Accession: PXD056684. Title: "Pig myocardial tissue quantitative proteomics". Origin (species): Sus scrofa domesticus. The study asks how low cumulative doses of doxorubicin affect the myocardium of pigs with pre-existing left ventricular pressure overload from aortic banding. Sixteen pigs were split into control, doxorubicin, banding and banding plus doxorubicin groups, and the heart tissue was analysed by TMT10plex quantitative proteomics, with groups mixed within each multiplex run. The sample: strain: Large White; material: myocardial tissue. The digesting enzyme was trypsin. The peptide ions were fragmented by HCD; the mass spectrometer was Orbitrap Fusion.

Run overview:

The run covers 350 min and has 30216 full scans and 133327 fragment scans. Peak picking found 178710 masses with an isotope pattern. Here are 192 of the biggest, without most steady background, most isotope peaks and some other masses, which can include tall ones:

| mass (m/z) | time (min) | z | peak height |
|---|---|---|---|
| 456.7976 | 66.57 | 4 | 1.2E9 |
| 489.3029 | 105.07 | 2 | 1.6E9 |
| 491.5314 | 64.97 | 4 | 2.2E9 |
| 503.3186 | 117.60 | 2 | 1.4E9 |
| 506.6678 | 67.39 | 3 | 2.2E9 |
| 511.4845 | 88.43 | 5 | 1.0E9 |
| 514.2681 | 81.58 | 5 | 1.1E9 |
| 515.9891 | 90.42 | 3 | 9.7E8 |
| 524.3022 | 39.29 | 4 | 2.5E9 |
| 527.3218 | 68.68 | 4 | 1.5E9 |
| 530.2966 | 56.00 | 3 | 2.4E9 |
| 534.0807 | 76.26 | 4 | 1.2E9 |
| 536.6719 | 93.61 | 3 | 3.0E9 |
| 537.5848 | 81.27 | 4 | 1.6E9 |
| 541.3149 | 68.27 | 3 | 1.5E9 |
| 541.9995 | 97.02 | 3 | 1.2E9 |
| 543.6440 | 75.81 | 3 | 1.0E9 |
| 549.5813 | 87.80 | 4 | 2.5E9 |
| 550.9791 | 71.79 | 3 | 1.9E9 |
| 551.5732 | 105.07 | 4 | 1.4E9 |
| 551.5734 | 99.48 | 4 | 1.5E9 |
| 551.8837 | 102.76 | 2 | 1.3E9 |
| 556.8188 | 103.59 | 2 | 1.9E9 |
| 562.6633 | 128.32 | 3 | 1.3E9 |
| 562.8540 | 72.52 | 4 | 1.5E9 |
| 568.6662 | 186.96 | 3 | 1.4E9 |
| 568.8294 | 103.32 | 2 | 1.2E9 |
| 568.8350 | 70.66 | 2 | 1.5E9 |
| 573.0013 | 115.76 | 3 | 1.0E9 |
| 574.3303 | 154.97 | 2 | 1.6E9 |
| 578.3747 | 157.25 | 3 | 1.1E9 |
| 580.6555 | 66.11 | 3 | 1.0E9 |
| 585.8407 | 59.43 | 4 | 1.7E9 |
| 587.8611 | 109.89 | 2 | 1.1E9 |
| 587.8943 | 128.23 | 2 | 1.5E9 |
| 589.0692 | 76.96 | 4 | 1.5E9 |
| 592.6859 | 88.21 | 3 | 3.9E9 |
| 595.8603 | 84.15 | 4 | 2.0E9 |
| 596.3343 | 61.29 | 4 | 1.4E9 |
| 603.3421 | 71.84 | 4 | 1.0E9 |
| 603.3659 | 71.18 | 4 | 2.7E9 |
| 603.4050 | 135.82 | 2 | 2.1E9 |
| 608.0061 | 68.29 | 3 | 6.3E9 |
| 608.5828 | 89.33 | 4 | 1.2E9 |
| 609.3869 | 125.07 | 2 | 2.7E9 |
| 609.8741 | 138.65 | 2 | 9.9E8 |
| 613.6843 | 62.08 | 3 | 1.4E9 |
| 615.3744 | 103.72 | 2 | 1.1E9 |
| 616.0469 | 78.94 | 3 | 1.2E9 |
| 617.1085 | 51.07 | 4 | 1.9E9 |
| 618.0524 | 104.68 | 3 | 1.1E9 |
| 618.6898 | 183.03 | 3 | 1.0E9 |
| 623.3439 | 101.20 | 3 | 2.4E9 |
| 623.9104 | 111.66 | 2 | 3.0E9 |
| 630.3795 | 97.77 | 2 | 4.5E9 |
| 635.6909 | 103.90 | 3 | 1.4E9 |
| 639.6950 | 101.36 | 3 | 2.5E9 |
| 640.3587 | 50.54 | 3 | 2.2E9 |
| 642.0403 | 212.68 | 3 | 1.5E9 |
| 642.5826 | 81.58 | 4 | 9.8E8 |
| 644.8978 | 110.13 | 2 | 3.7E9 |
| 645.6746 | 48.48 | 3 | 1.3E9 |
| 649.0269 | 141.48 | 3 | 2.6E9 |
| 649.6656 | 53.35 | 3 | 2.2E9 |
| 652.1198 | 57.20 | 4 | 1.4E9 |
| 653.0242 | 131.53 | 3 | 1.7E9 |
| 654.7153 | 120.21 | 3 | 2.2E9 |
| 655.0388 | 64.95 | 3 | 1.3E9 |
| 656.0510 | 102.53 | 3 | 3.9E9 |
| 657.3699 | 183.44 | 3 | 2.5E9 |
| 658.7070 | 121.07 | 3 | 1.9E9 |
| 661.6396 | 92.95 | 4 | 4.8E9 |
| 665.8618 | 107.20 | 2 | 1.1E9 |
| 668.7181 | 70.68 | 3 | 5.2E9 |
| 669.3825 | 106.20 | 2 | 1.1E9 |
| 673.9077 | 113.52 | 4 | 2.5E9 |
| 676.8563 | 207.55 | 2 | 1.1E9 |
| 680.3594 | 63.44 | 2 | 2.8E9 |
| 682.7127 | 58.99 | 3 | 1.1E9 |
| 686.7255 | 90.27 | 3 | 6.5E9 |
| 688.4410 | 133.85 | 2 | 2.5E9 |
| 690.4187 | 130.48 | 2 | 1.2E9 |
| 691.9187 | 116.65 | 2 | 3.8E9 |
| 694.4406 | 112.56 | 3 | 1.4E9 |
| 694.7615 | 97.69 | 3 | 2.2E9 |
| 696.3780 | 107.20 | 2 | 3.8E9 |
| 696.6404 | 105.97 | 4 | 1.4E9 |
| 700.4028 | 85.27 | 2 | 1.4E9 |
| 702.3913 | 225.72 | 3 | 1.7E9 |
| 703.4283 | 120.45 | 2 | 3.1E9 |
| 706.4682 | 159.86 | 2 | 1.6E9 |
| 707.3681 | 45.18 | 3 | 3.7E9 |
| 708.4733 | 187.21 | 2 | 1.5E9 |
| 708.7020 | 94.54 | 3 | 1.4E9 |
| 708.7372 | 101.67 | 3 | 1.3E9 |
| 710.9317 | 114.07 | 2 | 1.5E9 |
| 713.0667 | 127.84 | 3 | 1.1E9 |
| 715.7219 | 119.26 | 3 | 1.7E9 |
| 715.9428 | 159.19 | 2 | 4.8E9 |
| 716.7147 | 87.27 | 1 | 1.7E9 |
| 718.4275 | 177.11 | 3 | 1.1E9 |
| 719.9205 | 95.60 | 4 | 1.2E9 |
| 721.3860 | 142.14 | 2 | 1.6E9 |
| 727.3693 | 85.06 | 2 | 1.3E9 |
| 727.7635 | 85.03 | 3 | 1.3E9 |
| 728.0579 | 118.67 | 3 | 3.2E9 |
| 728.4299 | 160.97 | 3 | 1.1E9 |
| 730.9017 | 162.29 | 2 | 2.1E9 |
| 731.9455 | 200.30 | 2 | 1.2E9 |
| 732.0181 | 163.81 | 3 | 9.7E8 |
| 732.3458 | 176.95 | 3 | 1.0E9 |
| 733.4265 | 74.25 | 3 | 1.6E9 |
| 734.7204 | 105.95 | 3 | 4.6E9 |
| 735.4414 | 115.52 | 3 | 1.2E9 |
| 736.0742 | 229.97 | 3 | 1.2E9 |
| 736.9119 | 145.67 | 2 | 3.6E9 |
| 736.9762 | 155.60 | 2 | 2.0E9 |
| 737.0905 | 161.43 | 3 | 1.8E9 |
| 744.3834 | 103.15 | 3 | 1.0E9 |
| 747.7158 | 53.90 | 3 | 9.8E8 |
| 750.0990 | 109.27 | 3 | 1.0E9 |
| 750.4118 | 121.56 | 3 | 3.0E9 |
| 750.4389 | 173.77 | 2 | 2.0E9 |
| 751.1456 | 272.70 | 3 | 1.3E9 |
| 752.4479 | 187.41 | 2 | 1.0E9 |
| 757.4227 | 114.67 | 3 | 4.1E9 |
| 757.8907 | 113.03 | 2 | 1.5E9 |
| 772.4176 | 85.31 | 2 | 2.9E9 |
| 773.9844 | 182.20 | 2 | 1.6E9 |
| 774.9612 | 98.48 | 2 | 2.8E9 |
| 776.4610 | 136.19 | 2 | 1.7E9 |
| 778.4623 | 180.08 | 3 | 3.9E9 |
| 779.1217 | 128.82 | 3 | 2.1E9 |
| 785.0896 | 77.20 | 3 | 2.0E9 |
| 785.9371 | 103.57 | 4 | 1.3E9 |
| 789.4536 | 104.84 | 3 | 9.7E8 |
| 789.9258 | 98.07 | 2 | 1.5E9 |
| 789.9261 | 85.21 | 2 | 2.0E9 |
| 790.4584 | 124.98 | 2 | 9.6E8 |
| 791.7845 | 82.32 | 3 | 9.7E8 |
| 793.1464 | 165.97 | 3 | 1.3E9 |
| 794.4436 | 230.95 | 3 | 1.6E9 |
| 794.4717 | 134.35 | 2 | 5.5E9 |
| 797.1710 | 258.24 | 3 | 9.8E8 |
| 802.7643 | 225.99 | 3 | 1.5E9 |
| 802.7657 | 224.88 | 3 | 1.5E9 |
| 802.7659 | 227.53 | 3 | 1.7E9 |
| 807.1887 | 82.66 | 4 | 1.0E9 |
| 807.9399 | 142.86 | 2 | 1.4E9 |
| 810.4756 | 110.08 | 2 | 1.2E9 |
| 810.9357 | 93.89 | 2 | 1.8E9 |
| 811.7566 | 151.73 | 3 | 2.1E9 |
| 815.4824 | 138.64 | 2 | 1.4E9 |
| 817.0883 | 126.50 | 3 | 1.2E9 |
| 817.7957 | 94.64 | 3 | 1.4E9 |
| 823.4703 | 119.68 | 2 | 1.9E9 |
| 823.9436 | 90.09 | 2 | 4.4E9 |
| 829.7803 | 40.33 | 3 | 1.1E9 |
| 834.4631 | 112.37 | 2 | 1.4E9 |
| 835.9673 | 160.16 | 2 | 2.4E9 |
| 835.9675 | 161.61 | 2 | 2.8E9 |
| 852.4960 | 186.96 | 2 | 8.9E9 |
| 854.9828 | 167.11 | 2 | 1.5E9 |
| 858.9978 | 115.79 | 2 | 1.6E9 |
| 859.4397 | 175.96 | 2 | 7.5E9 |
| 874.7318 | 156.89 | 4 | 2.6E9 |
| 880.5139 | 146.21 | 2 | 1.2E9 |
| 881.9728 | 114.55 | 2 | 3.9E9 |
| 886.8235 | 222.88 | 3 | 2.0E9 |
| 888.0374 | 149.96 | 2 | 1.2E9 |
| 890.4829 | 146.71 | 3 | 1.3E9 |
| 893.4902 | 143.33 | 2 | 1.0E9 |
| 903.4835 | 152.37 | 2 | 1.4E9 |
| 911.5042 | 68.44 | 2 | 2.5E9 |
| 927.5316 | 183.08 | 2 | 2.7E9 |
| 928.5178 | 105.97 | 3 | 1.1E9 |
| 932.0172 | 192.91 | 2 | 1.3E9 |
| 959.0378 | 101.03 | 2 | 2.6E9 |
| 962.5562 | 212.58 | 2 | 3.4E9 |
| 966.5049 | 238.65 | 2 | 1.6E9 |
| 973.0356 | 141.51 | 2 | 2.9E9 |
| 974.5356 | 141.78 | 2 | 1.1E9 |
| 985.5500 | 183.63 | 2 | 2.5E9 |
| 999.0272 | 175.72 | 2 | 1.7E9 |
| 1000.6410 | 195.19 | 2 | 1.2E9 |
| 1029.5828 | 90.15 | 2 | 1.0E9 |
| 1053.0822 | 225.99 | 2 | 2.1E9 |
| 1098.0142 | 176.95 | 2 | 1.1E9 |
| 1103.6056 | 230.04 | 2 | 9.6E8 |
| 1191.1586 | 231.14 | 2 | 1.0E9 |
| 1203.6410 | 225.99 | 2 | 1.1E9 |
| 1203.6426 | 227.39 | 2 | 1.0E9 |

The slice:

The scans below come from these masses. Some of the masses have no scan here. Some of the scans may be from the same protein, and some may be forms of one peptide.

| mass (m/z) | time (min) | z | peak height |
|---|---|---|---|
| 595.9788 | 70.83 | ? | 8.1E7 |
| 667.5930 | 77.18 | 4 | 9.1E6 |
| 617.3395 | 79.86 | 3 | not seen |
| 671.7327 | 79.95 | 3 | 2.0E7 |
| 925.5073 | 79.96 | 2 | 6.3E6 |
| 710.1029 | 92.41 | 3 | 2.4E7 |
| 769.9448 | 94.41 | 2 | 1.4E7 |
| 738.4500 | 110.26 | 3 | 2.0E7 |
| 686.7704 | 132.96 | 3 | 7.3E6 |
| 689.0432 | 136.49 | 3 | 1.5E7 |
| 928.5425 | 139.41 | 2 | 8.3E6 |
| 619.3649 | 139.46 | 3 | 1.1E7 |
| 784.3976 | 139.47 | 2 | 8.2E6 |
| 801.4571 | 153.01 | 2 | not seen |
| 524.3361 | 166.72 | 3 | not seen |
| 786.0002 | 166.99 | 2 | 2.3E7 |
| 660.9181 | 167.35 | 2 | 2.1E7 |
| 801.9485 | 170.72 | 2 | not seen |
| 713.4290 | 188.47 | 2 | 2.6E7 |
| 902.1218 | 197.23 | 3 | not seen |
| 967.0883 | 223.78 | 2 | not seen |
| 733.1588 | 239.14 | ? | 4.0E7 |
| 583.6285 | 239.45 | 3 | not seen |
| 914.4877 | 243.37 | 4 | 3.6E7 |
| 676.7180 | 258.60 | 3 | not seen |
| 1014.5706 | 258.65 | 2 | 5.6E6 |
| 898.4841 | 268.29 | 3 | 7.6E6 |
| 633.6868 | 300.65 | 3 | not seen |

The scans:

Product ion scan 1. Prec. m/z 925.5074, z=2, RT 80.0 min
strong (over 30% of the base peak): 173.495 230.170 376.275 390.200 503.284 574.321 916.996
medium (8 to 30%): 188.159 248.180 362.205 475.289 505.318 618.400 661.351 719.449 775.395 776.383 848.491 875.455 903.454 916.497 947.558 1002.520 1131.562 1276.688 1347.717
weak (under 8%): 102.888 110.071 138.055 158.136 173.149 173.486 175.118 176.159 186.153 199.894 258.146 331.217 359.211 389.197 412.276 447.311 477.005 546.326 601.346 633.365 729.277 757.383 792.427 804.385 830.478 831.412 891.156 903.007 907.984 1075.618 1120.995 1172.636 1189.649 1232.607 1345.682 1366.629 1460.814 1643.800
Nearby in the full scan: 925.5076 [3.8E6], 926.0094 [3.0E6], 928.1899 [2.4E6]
Ranked matches:
  (+229.16)-C(+57.02)IASNQVETLEK(+229.16) (99%)
Assigned peaks:
mz,ion
376.275,y1+
505.318,y2+
618.400,y3+
719.449,y4+
848.491,y5+
947.558,y6+
1075.618,y7+
1189.649,y8+
1276.688,y9+
1347.717,y10+
1460.814,y11+
390.200,b1+
503.284,b2+
574.321,b3+
661.351,b4+
775.395,b5+
903.454,b6+
1002.520,b7+
1131.562,b8+
1232.607,b9+
830.478,y5-H2O+
1172.636,y8-NH3+
757.383,b5-H2O+
362.205,a1+
475.289,a2+
546.326,a3+
875.455,a6+
916.497,prec-H2O++
916.996,prec-NH3++
230.170,whole tag

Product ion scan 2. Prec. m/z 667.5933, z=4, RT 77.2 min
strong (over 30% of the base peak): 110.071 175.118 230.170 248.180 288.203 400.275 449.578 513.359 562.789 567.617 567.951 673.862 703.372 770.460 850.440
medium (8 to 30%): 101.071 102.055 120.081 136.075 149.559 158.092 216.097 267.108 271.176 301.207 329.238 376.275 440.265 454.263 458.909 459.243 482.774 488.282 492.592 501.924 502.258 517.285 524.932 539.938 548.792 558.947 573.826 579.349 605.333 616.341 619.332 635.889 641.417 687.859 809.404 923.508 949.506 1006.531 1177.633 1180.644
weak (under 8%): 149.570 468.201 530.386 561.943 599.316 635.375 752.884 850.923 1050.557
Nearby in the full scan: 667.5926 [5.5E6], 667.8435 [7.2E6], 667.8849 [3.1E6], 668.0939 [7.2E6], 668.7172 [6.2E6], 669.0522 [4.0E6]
Ranked matches:
  (+229.16)-AVLQEHGC(+57.02)LHENTVFSQAELR (99%)
Assigned peaks:
mz,ion
175.118,y1+
288.203,y2+
488.282,y4+
616.341,y5+
703.372,y6+
850.440,y7+
949.506,y8+
1050.557,y9+
301.207,b1+
400.275,b2+
513.359,b3+
641.417,b4+
770.460,b5+
454.263,b6++
482.774,b7++
562.789,b8++
619.332,b9++
687.859,b10++
458.909,b10+++
501.924,b11+++
809.404,b12++
539.938,b12+++
158.092,y1-NH3+
271.176,y2-NH3+
599.316,y5-NH3+
850.923,b13-H2O++
216.097,int NT
267.108,int EH
468.201,int HGC(+57.02)L
101.071,immonium Q
102.055,immonium E
110.071,immonium H
120.081,immonium F
230.170,whole tag
459.243,b10+++ 13C
502.258,b11+++ 13C

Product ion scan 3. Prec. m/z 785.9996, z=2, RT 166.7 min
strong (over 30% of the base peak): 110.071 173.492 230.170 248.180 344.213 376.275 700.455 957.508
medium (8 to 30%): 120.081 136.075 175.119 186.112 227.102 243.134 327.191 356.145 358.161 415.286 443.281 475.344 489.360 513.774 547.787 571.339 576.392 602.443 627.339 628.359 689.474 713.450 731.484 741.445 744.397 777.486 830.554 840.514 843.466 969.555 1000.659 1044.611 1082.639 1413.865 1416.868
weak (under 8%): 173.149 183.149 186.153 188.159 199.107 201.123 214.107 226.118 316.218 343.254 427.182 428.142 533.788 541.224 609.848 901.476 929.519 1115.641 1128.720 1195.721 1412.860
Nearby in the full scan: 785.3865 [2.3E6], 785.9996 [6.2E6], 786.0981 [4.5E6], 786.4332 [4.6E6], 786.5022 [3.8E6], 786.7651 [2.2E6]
Ranked matches:
  (+229.16)-NVQGIVEILK(+229.16) (99%)
Assigned peaks:
mz,ion
376.275,y1+
489.360,y2+
602.443,y3+
731.484,y4+
830.554,y5+
1000.659,y7+
1128.720,y8+
344.213,b1+
443.281,b2+
571.339,b3+
628.359,b4+
741.445,b5+
840.514,b6+
969.555,b7+
1082.639,b8+
1195.721,b9+
316.218,a1+
415.286,a2+
713.450,a5+
777.486,prec-NH3++
230.170,whole tag

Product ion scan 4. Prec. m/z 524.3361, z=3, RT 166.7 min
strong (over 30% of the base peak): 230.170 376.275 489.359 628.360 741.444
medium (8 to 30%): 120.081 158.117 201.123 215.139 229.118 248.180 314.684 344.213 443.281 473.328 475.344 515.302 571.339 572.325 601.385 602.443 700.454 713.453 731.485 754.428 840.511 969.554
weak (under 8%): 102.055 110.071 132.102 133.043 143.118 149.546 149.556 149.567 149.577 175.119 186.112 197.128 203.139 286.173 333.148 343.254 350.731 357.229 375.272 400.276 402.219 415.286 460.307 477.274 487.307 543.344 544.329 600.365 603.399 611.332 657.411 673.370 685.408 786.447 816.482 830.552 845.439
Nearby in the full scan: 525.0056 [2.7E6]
The same neutral mass as scan 3, at another charge and at about the same time. Recurring here: scan 3's b5+, b6+, b7+, y1+, y2+, y3+, y4+ and y5+.
Ranked matches:
  (+229.16)-NVQGIVEILK(+229.16) (99%)
Assigned peaks:
mz,ion
376.275,y1+
489.359,y2+
602.443,y3+
731.485,y4+
830.552,y5+
344.213,b1+
443.281,b2+
571.339,b3+
628.360,b4+
741.444,b5+
840.511,b6+
969.554,b7+
611.332,b4-NH3+
415.286,a2+
543.344,a3+
600.365,a4+
713.453,a5+
201.123,int VE-CO
229.118,int VE
102.055,immonium E
230.170,whole tag

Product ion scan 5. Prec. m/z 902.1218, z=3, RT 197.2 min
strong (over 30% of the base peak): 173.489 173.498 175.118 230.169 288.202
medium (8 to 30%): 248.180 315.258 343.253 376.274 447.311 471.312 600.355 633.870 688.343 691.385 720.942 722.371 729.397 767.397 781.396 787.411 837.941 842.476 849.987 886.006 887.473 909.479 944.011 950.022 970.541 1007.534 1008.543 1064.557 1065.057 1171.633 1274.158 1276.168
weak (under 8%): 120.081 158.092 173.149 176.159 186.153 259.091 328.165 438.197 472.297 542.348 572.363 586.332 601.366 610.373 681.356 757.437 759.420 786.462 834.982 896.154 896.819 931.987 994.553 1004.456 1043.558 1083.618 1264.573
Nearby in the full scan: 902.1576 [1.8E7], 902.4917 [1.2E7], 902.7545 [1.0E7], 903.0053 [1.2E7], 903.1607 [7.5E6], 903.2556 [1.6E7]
Ranked matches:
  (+229.16)-NAGESVPFTEPPESFEFYAK(+229.16) (90%)
Assigned peaks:
mz,ion
376.274,y1+
447.311,y2+
610.373,y3+
757.437,y4+
722.371,y10++
688.343,b5+
787.411,b6+
759.420,a6+
120.081,immonium F
230.169,whole tag
Probably mixed in: (+229.16)-LQEEIQLK(+229.16)EEAENNLAAFR [z=3] - y1+ 175.118, b2+ 471.312, b3+ 600.355, y6+ 691.385, b4+ 729.397, b5+ 842.476, b6+ 970.541, b7+ 1083.618

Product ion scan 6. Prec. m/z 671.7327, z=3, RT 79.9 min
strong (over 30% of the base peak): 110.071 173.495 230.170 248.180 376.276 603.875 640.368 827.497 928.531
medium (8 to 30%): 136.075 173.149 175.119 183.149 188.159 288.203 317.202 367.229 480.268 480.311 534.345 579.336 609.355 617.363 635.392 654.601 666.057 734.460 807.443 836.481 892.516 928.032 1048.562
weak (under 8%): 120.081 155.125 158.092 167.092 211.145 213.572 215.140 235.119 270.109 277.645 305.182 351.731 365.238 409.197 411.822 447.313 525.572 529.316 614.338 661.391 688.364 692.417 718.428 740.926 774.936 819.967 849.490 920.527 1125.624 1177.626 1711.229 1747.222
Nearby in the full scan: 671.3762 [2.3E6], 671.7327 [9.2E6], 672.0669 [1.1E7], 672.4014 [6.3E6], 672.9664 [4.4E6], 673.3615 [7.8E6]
Ranked matches:
  (+229.16)-SYVLDK(+229.16)DVTSAK(+229.16) (99%)
Assigned peaks:
mz,ion
376.276,y1+
447.313,y2+
534.345,y3+
635.392,y4+
734.460,y5+
849.490,y6+
603.875,y7++
661.391,y8++
317.202,b1+
480.268,b2+
579.336,b3+
692.417,b4+
807.443,b5+
640.368,b7++
774.936,b10-H2O++
666.057,prec-NH3+++
136.075,immonium Y
230.170,whole tag

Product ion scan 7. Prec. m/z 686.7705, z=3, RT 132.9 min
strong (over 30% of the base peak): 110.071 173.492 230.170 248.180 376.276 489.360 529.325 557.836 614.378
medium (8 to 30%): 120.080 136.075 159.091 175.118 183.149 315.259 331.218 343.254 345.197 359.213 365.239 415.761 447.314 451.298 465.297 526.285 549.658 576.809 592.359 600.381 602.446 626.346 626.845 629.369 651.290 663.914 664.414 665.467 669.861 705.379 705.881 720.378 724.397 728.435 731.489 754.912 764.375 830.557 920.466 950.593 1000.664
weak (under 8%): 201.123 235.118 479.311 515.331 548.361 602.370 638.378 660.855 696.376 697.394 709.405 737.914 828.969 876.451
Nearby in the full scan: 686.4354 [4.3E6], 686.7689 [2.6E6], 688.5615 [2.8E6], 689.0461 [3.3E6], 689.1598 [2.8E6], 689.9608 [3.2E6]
Ranked matches:
  (+229.16)-EK(+229.16)NVQGIVEILK(+229.16) via the M+1 peak (99%)
Assigned peaks:
mz,ion
376.276,y1+
489.360,y2+
602.446,y3+
731.489,y4+
830.557,y5+
1000.664,y7+
359.213,b1+
415.761,b3++
465.297,b4++
529.325,b5++
557.836,b6++
614.378,b7++
663.914,b8++
728.435,b9++
331.218,a1+
230.170,whole tag
664.414,b8++ 13C

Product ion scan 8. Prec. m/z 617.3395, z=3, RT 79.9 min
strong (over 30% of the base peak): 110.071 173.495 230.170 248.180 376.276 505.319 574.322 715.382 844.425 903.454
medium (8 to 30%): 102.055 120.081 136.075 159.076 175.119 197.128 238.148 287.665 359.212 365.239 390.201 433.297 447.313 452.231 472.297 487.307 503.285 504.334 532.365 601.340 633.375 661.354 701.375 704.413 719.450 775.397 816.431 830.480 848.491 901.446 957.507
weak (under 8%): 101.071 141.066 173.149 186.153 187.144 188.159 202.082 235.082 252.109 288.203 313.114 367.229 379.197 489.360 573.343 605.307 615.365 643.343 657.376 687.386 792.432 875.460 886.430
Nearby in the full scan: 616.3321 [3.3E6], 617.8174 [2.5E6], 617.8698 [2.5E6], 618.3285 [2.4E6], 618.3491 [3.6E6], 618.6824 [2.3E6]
Same neutral mass as scan 1, at another charge and at about the same time. Recurring here: that scan's b3+, b4+, b5+, b6+, y1+, y2+, y4+ and y5+.
Ranked matches:
  (+229.16)-C(+57.02)IASNQVETLEK(+229.16) (99%)
Assigned peaks:
mz,ion
376.276,y1+
505.319,y2+
719.450,y4+
848.491,y5+
390.201,b1+
503.285,b2+
574.322,b3+
661.354,b4+
775.397,b5+
903.454,b6+
487.307,y2-H2O+
830.480,y5-H2O+
643.343,b4-H2O+
886.430,b6-NH3+
875.460,a6+
101.071,immonium Q
102.055,immonium E
230.170,whole tag

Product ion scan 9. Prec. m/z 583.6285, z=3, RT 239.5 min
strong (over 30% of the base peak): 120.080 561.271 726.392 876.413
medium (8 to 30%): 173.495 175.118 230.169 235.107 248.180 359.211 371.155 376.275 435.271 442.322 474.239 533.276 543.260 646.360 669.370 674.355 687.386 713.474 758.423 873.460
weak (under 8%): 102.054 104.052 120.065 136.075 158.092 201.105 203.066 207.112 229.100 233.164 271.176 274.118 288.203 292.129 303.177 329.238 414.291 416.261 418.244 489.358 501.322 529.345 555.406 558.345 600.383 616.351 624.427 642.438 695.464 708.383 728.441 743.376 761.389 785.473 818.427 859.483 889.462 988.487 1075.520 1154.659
Ranked matches:
  (+229.16)-EDSLSDFGSFFLR (99%)
Assigned peaks:
mz,ion
175.118,y1+
288.203,y2+
435.271,y3+
669.370,y5+
726.392,y6+
873.460,y7+
988.487,y8+
1075.520,y9+
359.211,b1+
474.239,b2+
561.271,b3+
674.355,b4+
761.389,b5+
876.413,b6+
158.092,y1-NH3+
271.176,y2-NH3+
418.244,y3-NH3+
708.383,y6-H2O+
543.260,b3-H2O+
743.376,b5-H2O+
533.276,a3+
646.360,a4+
203.066,int DS
207.112,int SF-CO
235.107,int SF
274.118,int FGS-H2O
292.129,int FGS
102.054,immonium E
120.080,immonium F
230.169,whole tag

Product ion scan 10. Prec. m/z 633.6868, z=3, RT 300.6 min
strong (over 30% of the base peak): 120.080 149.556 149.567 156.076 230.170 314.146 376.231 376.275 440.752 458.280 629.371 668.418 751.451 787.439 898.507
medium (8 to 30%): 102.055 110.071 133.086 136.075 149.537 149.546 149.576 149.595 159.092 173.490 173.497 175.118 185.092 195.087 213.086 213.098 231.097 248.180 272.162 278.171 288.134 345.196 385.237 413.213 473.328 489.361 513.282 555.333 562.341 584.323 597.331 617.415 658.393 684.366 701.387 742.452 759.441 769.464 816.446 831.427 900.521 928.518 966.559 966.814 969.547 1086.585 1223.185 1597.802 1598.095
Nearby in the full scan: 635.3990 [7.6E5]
Ranked matches:
  (+229.16)-DLPITEAVFSALVTGH (99%)
Assigned peaks:
mz,ion
156.076,y1+
213.098,y2+
314.146,y3+
413.213,y4+
597.331,y6+
684.366,y7+
831.427,y8+
345.196,b1+
458.280,b2+
555.333,b3+
668.418,b4+
769.464,b5+
898.507,b6+
969.547,b7+
195.087,y2-H2O+
751.451,b5-H2O+
272.162,int SAL
102.055,immonium E
110.071,immonium H
120.080,immonium F
230.170,whole tag

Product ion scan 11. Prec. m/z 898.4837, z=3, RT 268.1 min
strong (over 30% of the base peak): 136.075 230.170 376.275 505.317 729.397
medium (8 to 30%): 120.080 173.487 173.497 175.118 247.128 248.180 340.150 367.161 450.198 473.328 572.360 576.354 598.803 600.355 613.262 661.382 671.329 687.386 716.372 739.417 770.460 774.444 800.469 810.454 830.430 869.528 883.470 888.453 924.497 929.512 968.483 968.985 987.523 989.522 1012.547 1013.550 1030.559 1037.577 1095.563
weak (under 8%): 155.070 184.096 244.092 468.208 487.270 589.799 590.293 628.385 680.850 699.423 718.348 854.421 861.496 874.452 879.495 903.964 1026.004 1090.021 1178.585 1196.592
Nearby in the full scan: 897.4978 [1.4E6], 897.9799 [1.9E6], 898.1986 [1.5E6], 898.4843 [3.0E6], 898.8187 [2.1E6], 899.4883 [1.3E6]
Ranked matches:
  (+229.16)-EAGIEPGPDTYLALLNAYAEK(+229.16) (99%)
Assigned peaks:
mz,ion
376.275,y1+
505.317,y2+
576.354,y3+
739.417,y4+
810.454,y5+
924.497,y6+
1037.577,y7+
487.270,b3+
600.355,b4+
729.397,b5+
883.470,b7+
1196.592,b10+
1178.585,b10-H2O+
572.360,a4+
367.161,int PGPD
468.208,int PGPDT
136.075,immonium Y
230.170,whole tag
Probably mixed in: (+229.16)-LLGDAAVSFTENC(+57.02)VVGIQANTER [z=3] - y1+ 175.118, b4+ 628.385, b5+ 699.423, y6+ 718.348, b6+ 770.460, b7+ 869.528, y8+ 888.453, y9+ 987.523

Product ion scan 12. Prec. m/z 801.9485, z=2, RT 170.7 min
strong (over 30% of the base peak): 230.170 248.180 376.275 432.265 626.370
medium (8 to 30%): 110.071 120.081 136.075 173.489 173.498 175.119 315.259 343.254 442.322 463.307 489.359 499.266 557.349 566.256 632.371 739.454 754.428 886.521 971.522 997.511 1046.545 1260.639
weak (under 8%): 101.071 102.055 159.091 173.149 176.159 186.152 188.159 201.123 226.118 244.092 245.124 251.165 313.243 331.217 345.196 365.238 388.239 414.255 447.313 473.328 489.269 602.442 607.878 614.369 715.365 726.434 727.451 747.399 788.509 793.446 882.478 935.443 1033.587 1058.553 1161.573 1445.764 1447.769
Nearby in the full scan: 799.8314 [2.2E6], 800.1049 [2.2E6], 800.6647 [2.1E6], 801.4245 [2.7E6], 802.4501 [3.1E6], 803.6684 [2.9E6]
Ranked matches:
  (+229.16)-LVN(+0.98)GLEDSIGLSR (99%)
Assigned peaks:
mz,ion
175.119,y1+
632.371,y6+
747.399,y7+
1046.545,y10+
1161.573,y11+
1260.639,y12+
343.254,b1+
442.322,b2+
557.349,b3+
614.369,b4+
727.451,b5+
971.522,b7+
1058.553,b8+
245.124,y2-NH3+
315.259,a1+
102.055,immonium E
230.170,whole tag

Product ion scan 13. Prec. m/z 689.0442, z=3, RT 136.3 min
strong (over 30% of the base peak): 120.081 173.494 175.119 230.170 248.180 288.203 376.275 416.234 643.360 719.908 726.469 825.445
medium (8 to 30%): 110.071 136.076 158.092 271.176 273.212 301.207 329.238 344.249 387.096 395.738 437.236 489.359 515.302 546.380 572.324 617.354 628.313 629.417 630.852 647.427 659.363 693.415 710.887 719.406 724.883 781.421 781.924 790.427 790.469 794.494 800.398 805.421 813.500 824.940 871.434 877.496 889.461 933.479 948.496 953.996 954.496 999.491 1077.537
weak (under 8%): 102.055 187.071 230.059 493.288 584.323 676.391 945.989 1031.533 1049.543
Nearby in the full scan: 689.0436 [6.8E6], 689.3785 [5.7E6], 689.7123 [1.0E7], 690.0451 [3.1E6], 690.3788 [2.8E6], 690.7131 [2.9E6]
Ranked matches:
  (+229.16)-ADPDK(+229.16)FQGMISELR (99%)
Assigned peaks:
mz,ion
175.119,y1+
288.203,y2+
617.354,y5+
805.421,y7+
933.479,y8+
719.406,y10++
825.445,y12++
301.207,b1+
416.234,b2+
628.313,b4+
493.288,b5++
630.852,b7++
659.363,b8++
724.883,b9++
781.421,b10++
824.940,b11++
889.461,b12++
158.092,y1-NH3+
271.176,y2-NH3+
710.887,y10-NH3++
273.212,a1+
102.055,immonium E
120.081,immonium F
230.170,whole tag
719.908,y10++ 13C
781.924,b10++ 13C
Probably mixed in: (+229.16)-AGPETDAQFQFTGIK(+229.16) [z=3] - y1+ 376.275, y2+ 489.359, y3+ 546.380, b4+ 584.323, y4+ 647.427, y5+ 794.494, b6+ 800.398, b7+ 871.434, b8+ 999.491

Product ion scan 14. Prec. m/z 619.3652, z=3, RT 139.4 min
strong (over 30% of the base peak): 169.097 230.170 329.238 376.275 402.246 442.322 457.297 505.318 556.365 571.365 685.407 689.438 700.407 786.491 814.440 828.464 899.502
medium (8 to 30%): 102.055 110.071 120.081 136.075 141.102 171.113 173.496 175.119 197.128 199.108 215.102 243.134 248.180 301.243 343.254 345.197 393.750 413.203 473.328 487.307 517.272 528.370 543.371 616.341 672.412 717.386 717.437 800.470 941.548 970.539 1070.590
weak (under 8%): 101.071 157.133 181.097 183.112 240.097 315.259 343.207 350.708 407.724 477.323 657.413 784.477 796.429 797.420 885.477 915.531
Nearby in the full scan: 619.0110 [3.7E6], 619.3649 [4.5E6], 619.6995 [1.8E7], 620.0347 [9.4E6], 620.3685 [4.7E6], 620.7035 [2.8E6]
Ranked matches:
  (+229.16)-VIEEQLEPALEK(+229.16) (99%)
Assigned peaks:
mz,ion
376.275,y1+
505.318,y2+
689.438,y4+
786.491,y5+
393.750,y5++
915.531,y6+
329.238,b1+
442.322,b2+
571.365,b3+
700.407,b4+
828.464,b5+
941.548,b6+
1070.590,b7+
487.307,y2-H2O+
672.412,y4-NH3+
301.243,a1+
543.371,a3+
800.470,a5+
141.102,int PA-CO
169.097,int PA
243.134,int IE
101.071,immonium Q
102.055,immonium E
230.170,whole tag
Probably mixed in: (+229.16)-LNVEVDAAPTVDLNR [z=3] - y1+ 175.119, y3+ 402.246, b2+ 457.297, y4+ 517.272, b3+ 556.365, y5+ 616.341, b4+ 685.407, y6+ 717.386, b5+ 784.477, y7+ 814.440, y8+ 885.477, b6+ 899.502, b7+ 970.539

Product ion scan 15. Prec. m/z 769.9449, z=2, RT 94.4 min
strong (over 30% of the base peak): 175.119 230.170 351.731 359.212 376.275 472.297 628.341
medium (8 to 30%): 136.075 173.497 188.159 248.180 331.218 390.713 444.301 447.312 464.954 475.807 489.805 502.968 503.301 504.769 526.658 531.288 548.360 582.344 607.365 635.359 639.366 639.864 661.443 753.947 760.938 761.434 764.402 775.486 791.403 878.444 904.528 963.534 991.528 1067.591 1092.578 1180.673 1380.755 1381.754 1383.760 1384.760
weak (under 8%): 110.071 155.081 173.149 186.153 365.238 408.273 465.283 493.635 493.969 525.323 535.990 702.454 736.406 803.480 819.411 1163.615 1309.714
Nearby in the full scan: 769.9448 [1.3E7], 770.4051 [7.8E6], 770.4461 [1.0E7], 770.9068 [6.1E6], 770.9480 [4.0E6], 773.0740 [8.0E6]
Ranked matches:
  (+229.16)-ELYENLTAK(+229.16) (99%)
Assigned peaks:
mz,ion
376.275,y1+
447.312,y2+
548.360,y3+
661.443,y4+
775.486,y5+
904.528,y6+
1067.591,y7+
1180.673,y8+
359.212,b1+
472.297,b2+
635.359,b3+
764.402,b4+
878.444,b5+
991.528,b6+
1092.578,b7+
1163.615,b8+
331.218,a1+
444.301,a2+
607.365,a3+
736.406,a4+
963.534,a6+
760.938,prec-H2O++
761.434,prec-NH3++
136.075,immonium Y
230.170,whole tag

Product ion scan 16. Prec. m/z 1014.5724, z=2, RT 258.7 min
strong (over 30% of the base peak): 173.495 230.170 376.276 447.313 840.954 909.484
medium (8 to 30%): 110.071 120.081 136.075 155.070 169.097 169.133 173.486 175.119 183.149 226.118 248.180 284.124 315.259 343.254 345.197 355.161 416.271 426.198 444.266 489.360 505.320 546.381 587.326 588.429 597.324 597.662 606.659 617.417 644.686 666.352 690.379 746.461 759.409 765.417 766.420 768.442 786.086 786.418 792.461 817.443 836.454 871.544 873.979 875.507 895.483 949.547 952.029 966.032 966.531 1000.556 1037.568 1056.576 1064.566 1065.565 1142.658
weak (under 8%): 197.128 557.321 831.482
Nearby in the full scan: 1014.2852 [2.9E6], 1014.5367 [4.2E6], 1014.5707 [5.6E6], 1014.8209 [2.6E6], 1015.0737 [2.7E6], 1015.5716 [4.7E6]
Ranked matches:
  (+229.16)-LEDTALQILLAC(+57.02)PVSR (90%)
Assigned peaks:
mz,ion
175.119,y1+
343.254,b1+
587.326,b3+
759.409,b5+
1000.556,b7+
315.259,a1+
230.170,whole tag

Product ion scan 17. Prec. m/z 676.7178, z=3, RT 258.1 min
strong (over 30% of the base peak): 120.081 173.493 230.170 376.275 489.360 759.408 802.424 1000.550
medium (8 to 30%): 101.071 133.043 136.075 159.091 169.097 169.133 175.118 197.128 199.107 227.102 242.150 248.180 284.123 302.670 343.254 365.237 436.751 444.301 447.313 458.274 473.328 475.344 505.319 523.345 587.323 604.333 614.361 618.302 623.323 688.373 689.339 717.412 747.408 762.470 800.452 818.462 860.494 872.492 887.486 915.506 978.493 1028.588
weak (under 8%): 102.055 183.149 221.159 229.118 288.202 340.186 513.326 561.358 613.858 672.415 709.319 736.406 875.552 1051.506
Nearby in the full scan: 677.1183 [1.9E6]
The same neutral mass as scan 16, in a different charge state. Recurring here: scan 16's b1+, b3+, b5+, b7+ and y1+.
Ranked matches:
  (+229.16)-LEDTALQILLAC(+57.02)PVSR (99%)
Assigned peaks:
mz,ion
175.118,y1+
458.274,y4+
618.302,y5+
689.339,y6+
802.424,y7+
915.506,y8+
1028.588,y9+
343.254,b1+
587.323,b3+
688.373,b4+
759.408,b5+
872.492,b6+
1000.550,b7+
444.301,a2+
101.071,immonium Q
102.055,immonium E
133.043,immonium C(cam)
230.170,whole tag
Probably mixed in: (+229.16)-TLC(+57.02)LTC(+57.02)VVSGDPAPEISWLK(+229.16) [z=4] - y1+ 376.275, y2+ 489.360, b3+ 604.333, b4+ 717.412, y4+ 762.470, b5+ 818.462, y5+ 875.552, b6+ 978.493

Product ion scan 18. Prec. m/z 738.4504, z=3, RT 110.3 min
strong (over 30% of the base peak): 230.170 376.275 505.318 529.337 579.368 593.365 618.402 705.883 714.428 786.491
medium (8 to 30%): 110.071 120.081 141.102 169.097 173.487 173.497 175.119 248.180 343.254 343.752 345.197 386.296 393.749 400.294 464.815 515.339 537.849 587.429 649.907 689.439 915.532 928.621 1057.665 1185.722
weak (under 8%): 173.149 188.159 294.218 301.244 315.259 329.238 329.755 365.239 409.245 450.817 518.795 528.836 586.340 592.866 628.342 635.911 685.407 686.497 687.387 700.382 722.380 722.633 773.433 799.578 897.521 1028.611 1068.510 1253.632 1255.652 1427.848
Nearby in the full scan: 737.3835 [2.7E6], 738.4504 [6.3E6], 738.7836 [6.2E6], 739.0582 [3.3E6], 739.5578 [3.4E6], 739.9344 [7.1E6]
Compared with scan 14, this peptide measures about 357.26 Da heavier. Recurring here: that scan's y1+, y2+, y4+, y5+, y5++ and y6+. Shifted by that mass: that scan's b1+ to 686.497 (b2+ here), b2+ to 799.578 (b3+ here), b3+ to 928.621 (b4+ here), b4+ to 1057.665 (b5+ here), b5+ to 1185.722 (b6+ here).
Ranked matches:
  (+229.16)-K(+229.16)VIEEQLEPALEK(+229.16) (99%)
Assigned peaks:
mz,ion
376.275,y1+
505.318,y2+
618.402,y3+
689.439,y4+
786.491,y5+
393.749,y5++
915.532,y6+
1028.611,y7+
587.429,b1+
294.218,b1++
686.497,b2+
343.752,b2++
799.578,b3+
400.294,b3++
928.621,b4+
464.815,b4++
1057.665,b5+
529.337,b5++
1185.722,b6+
593.365,b6++
649.907,b7++
1427.848,b8+
714.428,b8++
897.521,y6-H2O+
141.102,int PA-CO
169.097,int PA
230.170,whole tag

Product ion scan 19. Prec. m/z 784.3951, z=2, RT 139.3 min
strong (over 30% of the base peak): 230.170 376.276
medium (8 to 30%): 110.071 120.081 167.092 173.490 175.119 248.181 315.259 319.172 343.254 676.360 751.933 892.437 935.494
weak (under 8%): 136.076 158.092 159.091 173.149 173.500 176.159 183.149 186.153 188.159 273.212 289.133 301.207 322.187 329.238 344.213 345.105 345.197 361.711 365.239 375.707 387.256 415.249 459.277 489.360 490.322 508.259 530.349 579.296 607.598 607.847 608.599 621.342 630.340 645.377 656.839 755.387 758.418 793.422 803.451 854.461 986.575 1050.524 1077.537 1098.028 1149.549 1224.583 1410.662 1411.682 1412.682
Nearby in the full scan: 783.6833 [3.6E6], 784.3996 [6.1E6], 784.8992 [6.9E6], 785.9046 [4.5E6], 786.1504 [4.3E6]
Ranked matches:
  (+229.16)-NASQFDWALMR (99%)
Assigned peaks:
mz,ion
175.119,y1+
676.360,y5+
1224.583,y10+
344.213,b1+
415.249,b2+
630.340,b4+
892.437,b6+
1149.549,b8+
158.092,y1-NH3+
289.133,y2-NH3+
387.256,a2+
120.081,immonium F
159.091,immonium W
230.170,whole tag

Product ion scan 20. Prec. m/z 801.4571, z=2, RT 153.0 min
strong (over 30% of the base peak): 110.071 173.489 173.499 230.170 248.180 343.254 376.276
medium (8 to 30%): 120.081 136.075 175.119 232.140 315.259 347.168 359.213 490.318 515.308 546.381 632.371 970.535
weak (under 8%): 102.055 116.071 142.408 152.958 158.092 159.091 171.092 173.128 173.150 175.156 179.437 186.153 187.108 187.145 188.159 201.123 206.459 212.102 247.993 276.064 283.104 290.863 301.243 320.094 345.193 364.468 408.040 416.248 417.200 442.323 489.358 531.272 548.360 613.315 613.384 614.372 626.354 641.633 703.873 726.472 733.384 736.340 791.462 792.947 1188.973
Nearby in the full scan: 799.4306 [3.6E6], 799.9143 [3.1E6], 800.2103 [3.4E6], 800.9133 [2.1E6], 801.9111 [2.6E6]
Compared with scan 12, this peptide measures about 0.98 Da lighter. The peaks in common include that scan's b1+, b2+, y1+ and y6+. Shifted by that mass: that scan's b4+ to 613.384, b5+ to 726.472, b7+ to 970.535.
Ranked matches:
  (+229.16)-LVNGLEDSIGLSR (99%)
Assigned peaks:
mz,ion
175.119,y1+
632.371,y6+
343.254,b1+
442.323,b2+
613.384,b4+
726.472,b5+
970.535,b7+
158.092,y1-NH3+
315.259,a1+
792.947,prec-NH3++
102.055,immonium E
230.170,whole tag

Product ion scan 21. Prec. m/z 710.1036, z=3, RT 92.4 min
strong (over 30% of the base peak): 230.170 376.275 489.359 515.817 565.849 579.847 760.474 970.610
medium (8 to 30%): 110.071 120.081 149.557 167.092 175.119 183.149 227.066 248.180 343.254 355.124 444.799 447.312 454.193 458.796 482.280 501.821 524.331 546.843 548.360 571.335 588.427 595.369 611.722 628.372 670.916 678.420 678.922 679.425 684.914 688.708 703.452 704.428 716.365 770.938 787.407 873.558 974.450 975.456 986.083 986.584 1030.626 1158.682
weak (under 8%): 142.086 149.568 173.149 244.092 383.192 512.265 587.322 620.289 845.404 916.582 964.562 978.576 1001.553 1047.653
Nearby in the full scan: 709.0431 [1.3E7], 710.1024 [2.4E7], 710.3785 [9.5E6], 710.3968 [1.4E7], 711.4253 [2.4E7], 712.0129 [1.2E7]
Ranked matches:
  (+229.16)-LK(+229.16)SENQPIGDVLK(+229.16) (99%)
Assigned peaks:
mz,ion
376.275,y1+
489.359,y2+
588.427,y3+
703.452,y4+
760.474,y5+
873.558,y6+
970.610,y7+
343.254,b1+
916.582,b4+
458.796,b4++
1030.626,b5+
515.817,b5++
1158.682,b6+
579.847,b6++
628.372,b7++
684.914,b8++
770.938,b10++
571.335,b6-NH3++
704.428,prec-NH3+++
244.092,int EN
383.192,int PIGD
230.170,whole tag

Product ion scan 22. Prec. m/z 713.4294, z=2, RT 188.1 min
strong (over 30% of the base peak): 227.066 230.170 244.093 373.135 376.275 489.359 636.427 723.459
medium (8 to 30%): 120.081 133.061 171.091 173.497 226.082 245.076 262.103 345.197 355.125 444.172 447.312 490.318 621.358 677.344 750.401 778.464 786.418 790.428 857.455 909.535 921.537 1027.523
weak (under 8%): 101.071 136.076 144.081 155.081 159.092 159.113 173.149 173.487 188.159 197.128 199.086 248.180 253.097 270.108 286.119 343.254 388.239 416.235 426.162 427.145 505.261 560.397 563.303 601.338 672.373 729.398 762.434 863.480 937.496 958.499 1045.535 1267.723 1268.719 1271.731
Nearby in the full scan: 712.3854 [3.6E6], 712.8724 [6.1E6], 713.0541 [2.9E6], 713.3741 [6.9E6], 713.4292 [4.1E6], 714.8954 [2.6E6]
Ranked matches:
  (+229.16)-DAFNIFLK(+229.16) (99%)
Assigned peaks:
mz,ion
376.275,y1+
489.359,y2+
636.427,y3+
345.197,b1+
416.235,b2+
563.303,b3+
677.344,b4+
790.428,b5+
937.496,b6+
388.239,a2+
762.434,a5+
120.081,immonium F
230.170,whole tag

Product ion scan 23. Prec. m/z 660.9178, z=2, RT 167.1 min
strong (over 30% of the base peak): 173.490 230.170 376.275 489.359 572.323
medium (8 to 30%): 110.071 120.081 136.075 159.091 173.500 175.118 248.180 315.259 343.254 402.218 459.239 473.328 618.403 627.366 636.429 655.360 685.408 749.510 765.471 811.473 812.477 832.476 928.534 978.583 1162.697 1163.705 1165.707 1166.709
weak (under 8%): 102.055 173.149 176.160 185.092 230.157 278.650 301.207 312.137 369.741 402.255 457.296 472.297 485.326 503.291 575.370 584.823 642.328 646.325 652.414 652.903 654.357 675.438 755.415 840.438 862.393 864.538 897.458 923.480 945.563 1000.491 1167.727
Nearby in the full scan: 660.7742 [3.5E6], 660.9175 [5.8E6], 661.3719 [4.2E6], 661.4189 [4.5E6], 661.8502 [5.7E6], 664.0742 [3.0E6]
Ranked matches:
  (+229.16)-LNDLFLK(+229.16) (99%)
Assigned peaks:
mz,ion
376.275,y1+
489.359,y2+
636.429,y3+
749.510,y4+
864.538,y5+
978.583,y6+
343.254,b1+
457.296,b2+
572.323,b3+
685.408,b4+
832.476,b5+
945.563,b6+
928.534,b6-NH3+
315.259,a1+
120.081,immonium F
230.170,whole tag

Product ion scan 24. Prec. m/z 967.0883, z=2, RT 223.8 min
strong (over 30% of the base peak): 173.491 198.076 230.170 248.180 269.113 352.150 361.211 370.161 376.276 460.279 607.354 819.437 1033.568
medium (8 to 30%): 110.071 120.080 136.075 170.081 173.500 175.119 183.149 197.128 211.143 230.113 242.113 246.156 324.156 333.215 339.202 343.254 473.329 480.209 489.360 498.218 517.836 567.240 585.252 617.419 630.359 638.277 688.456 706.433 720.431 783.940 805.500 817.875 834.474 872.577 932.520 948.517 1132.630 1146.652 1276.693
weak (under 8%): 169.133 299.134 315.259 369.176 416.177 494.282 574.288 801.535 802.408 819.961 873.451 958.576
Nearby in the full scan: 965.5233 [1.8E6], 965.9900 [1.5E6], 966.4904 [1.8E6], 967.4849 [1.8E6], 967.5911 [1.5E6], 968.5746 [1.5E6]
Ranked matches:
  (+229.16)-MVFINNIALAQIK(+229.16) (99%)
Assigned peaks:
mz,ion
376.276,y1+
489.360,y2+
617.419,y3+
688.456,y4+
801.535,y5+
872.577,y6+
361.211,b1+
460.279,b2+
720.431,b4+
834.474,b5+
948.517,b6+
1132.630,b8+
333.215,a1+
958.576,prec-NH3++
120.080,immonium F
230.170,whole tag

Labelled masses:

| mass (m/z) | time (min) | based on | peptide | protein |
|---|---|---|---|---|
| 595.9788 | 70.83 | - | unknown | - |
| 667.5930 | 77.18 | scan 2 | (+229.16)-AVLQEHGC(+57.02)LHENTVFSQAELR | Leucine-rich PPR motif-containing protein, mitochondrial (A0A480RSX2) |
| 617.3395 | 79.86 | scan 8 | (+229.16)-C(+57.02)IASNQVETLEK(+229.16) | Leucine-rich PPR motif-containing protein, mitochondrial (A0A480RSX2) |
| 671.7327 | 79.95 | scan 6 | (+229.16)-SYVLDK(+229.16)DVTSAK(+229.16) | Leucine-rich PPR motif-containing protein, mitochondrial (A0A480RSX2) |
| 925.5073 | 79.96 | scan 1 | (+229.16)-C(+57.02)IASNQVETLEK(+229.16) | Leucine-rich PPR motif-containing protein, mitochondrial (A0A480RSX2) |
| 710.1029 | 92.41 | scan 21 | (+229.16)-LK(+229.16)SENQPIGDVLK(+229.16) | Leucine-rich PPR motif-containing protein, mitochondrial (A0A480RSX2) |
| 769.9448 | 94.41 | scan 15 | (+229.16)-ELYENLTAK(+229.16) | Leucine-rich PPR motif-containing protein, mitochondrial (A0A480RSX2) |
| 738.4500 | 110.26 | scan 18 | (+229.16)-K(+229.16)VIEEQLEPALEK(+229.16) | Leucine-rich PPR motif-containing protein, mitochondrial (A0A480RSX2) |
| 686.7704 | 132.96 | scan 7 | (+229.16)-EK(+229.16)NVQGIVEILK(+229.16) via the M+1 peak | Leucine-rich PPR motif-containing protein, mitochondrial (A0A480RSX2) |
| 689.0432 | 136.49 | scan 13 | (+229.16)-ADPDK(+229.16)FQGMISELR | COL18A1 |
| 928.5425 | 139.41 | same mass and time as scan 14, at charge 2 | (+229.16)-VIEEQLEPALEK(+229.16) | Leucine-rich PPR motif-containing protein, mitochondrial (A0A480RSX2) |
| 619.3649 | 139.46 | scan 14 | (+229.16)-VIEEQLEPALEK(+229.16) | Leucine-rich PPR motif-containing protein, mitochondrial (A0A480RSX2) |
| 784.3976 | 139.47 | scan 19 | (+229.16)-NASQFDWALMR | Leucine-rich PPR motif-containing protein, mitochondrial (A0A480RSX2) |
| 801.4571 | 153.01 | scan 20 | (+229.16)-LVNGLEDSIGLSR | Leucine-rich PPR motif-containing protein, mitochondrial (A0A480RSX2) |
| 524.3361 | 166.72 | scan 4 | (+229.16)-NVQGIVEILK(+229.16) | Leucine-rich PPR motif-containing protein, mitochondrial (A0A480RSX2) |
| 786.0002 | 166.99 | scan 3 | (+229.16)-NVQGIVEILK(+229.16) | Leucine-rich PPR motif-containing protein, mitochondrial (A0A480RSX2) |
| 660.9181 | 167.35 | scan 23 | (+229.16)-LNDLFLK(+229.16) | Leucine-rich PPR motif-containing protein, mitochondrial (A0A480RSX2) |
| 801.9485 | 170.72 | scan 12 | (+229.16)-LVN(+0.98)GLEDSIGLSR | Leucine-rich PPR motif-containing protein, mitochondrial (A0A480RSX2) |
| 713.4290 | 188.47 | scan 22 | (+229.16)-DAFNIFLK(+229.16) | Leucine-rich PPR motif-containing protein, mitochondrial (A0A480RSX2) |
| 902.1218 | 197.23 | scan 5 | (+229.16)-NAGESVPFTEPPESFEFYAK(+229.16) | Leucine-rich PPR motif-containing protein, mitochondrial (A0A480RSX2) |
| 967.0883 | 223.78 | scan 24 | (+229.16)-MVFINNIALAQIK(+229.16) | Leucine-rich PPR motif-containing protein, mitochondrial (A0A480RSX2) |
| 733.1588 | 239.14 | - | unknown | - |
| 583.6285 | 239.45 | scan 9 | (+229.16)-EDSLSDFGSFFLR | Leucine-rich PPR motif-containing protein, mitochondrial (A0A480RSX2) |
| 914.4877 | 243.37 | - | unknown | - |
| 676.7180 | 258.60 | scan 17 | (+229.16)-LEDTALQILLAC(+57.02)PVSR | Leucine-rich PPR motif-containing protein, mitochondrial (A0A480RSX2) |
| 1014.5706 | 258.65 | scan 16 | (+229.16)-LEDTALQILLAC(+57.02)PVSR | Leucine-rich PPR motif-containing protein, mitochondrial (A0A480RSX2) |
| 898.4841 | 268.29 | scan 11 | (+229.16)-EAGIEPGPDTYLALLNAYAEK(+229.16) | Leucine-rich PPR motif-containing protein, mitochondrial (A0A480RSX2) |
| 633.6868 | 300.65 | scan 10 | (+229.16)-DLPITEAVFSALVTGH | Leucine-rich PPR motif-containing protein, mitochondrial (A0A480RSX2) |

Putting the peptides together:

- Scans 1, 2, 3, 4, 5, 6, 7, 8, 9, 10, 11, 12, 14, 15, 16, 17, 18, 19, 20, 21, 22, 23 and 24: 19 peptides of Leucine-rich PPR motif-containing protein, mitochondrial (A0A480RSX2). These scans cover residues 80-90, 228-243, 261-281, 351-379, 453-464, 494-514, 672-684, 931-942, 1050-1057, 1164-1189, 1224-1236, 1327-1347, 1351-1357 and 1365-1384 of its 1394 residues.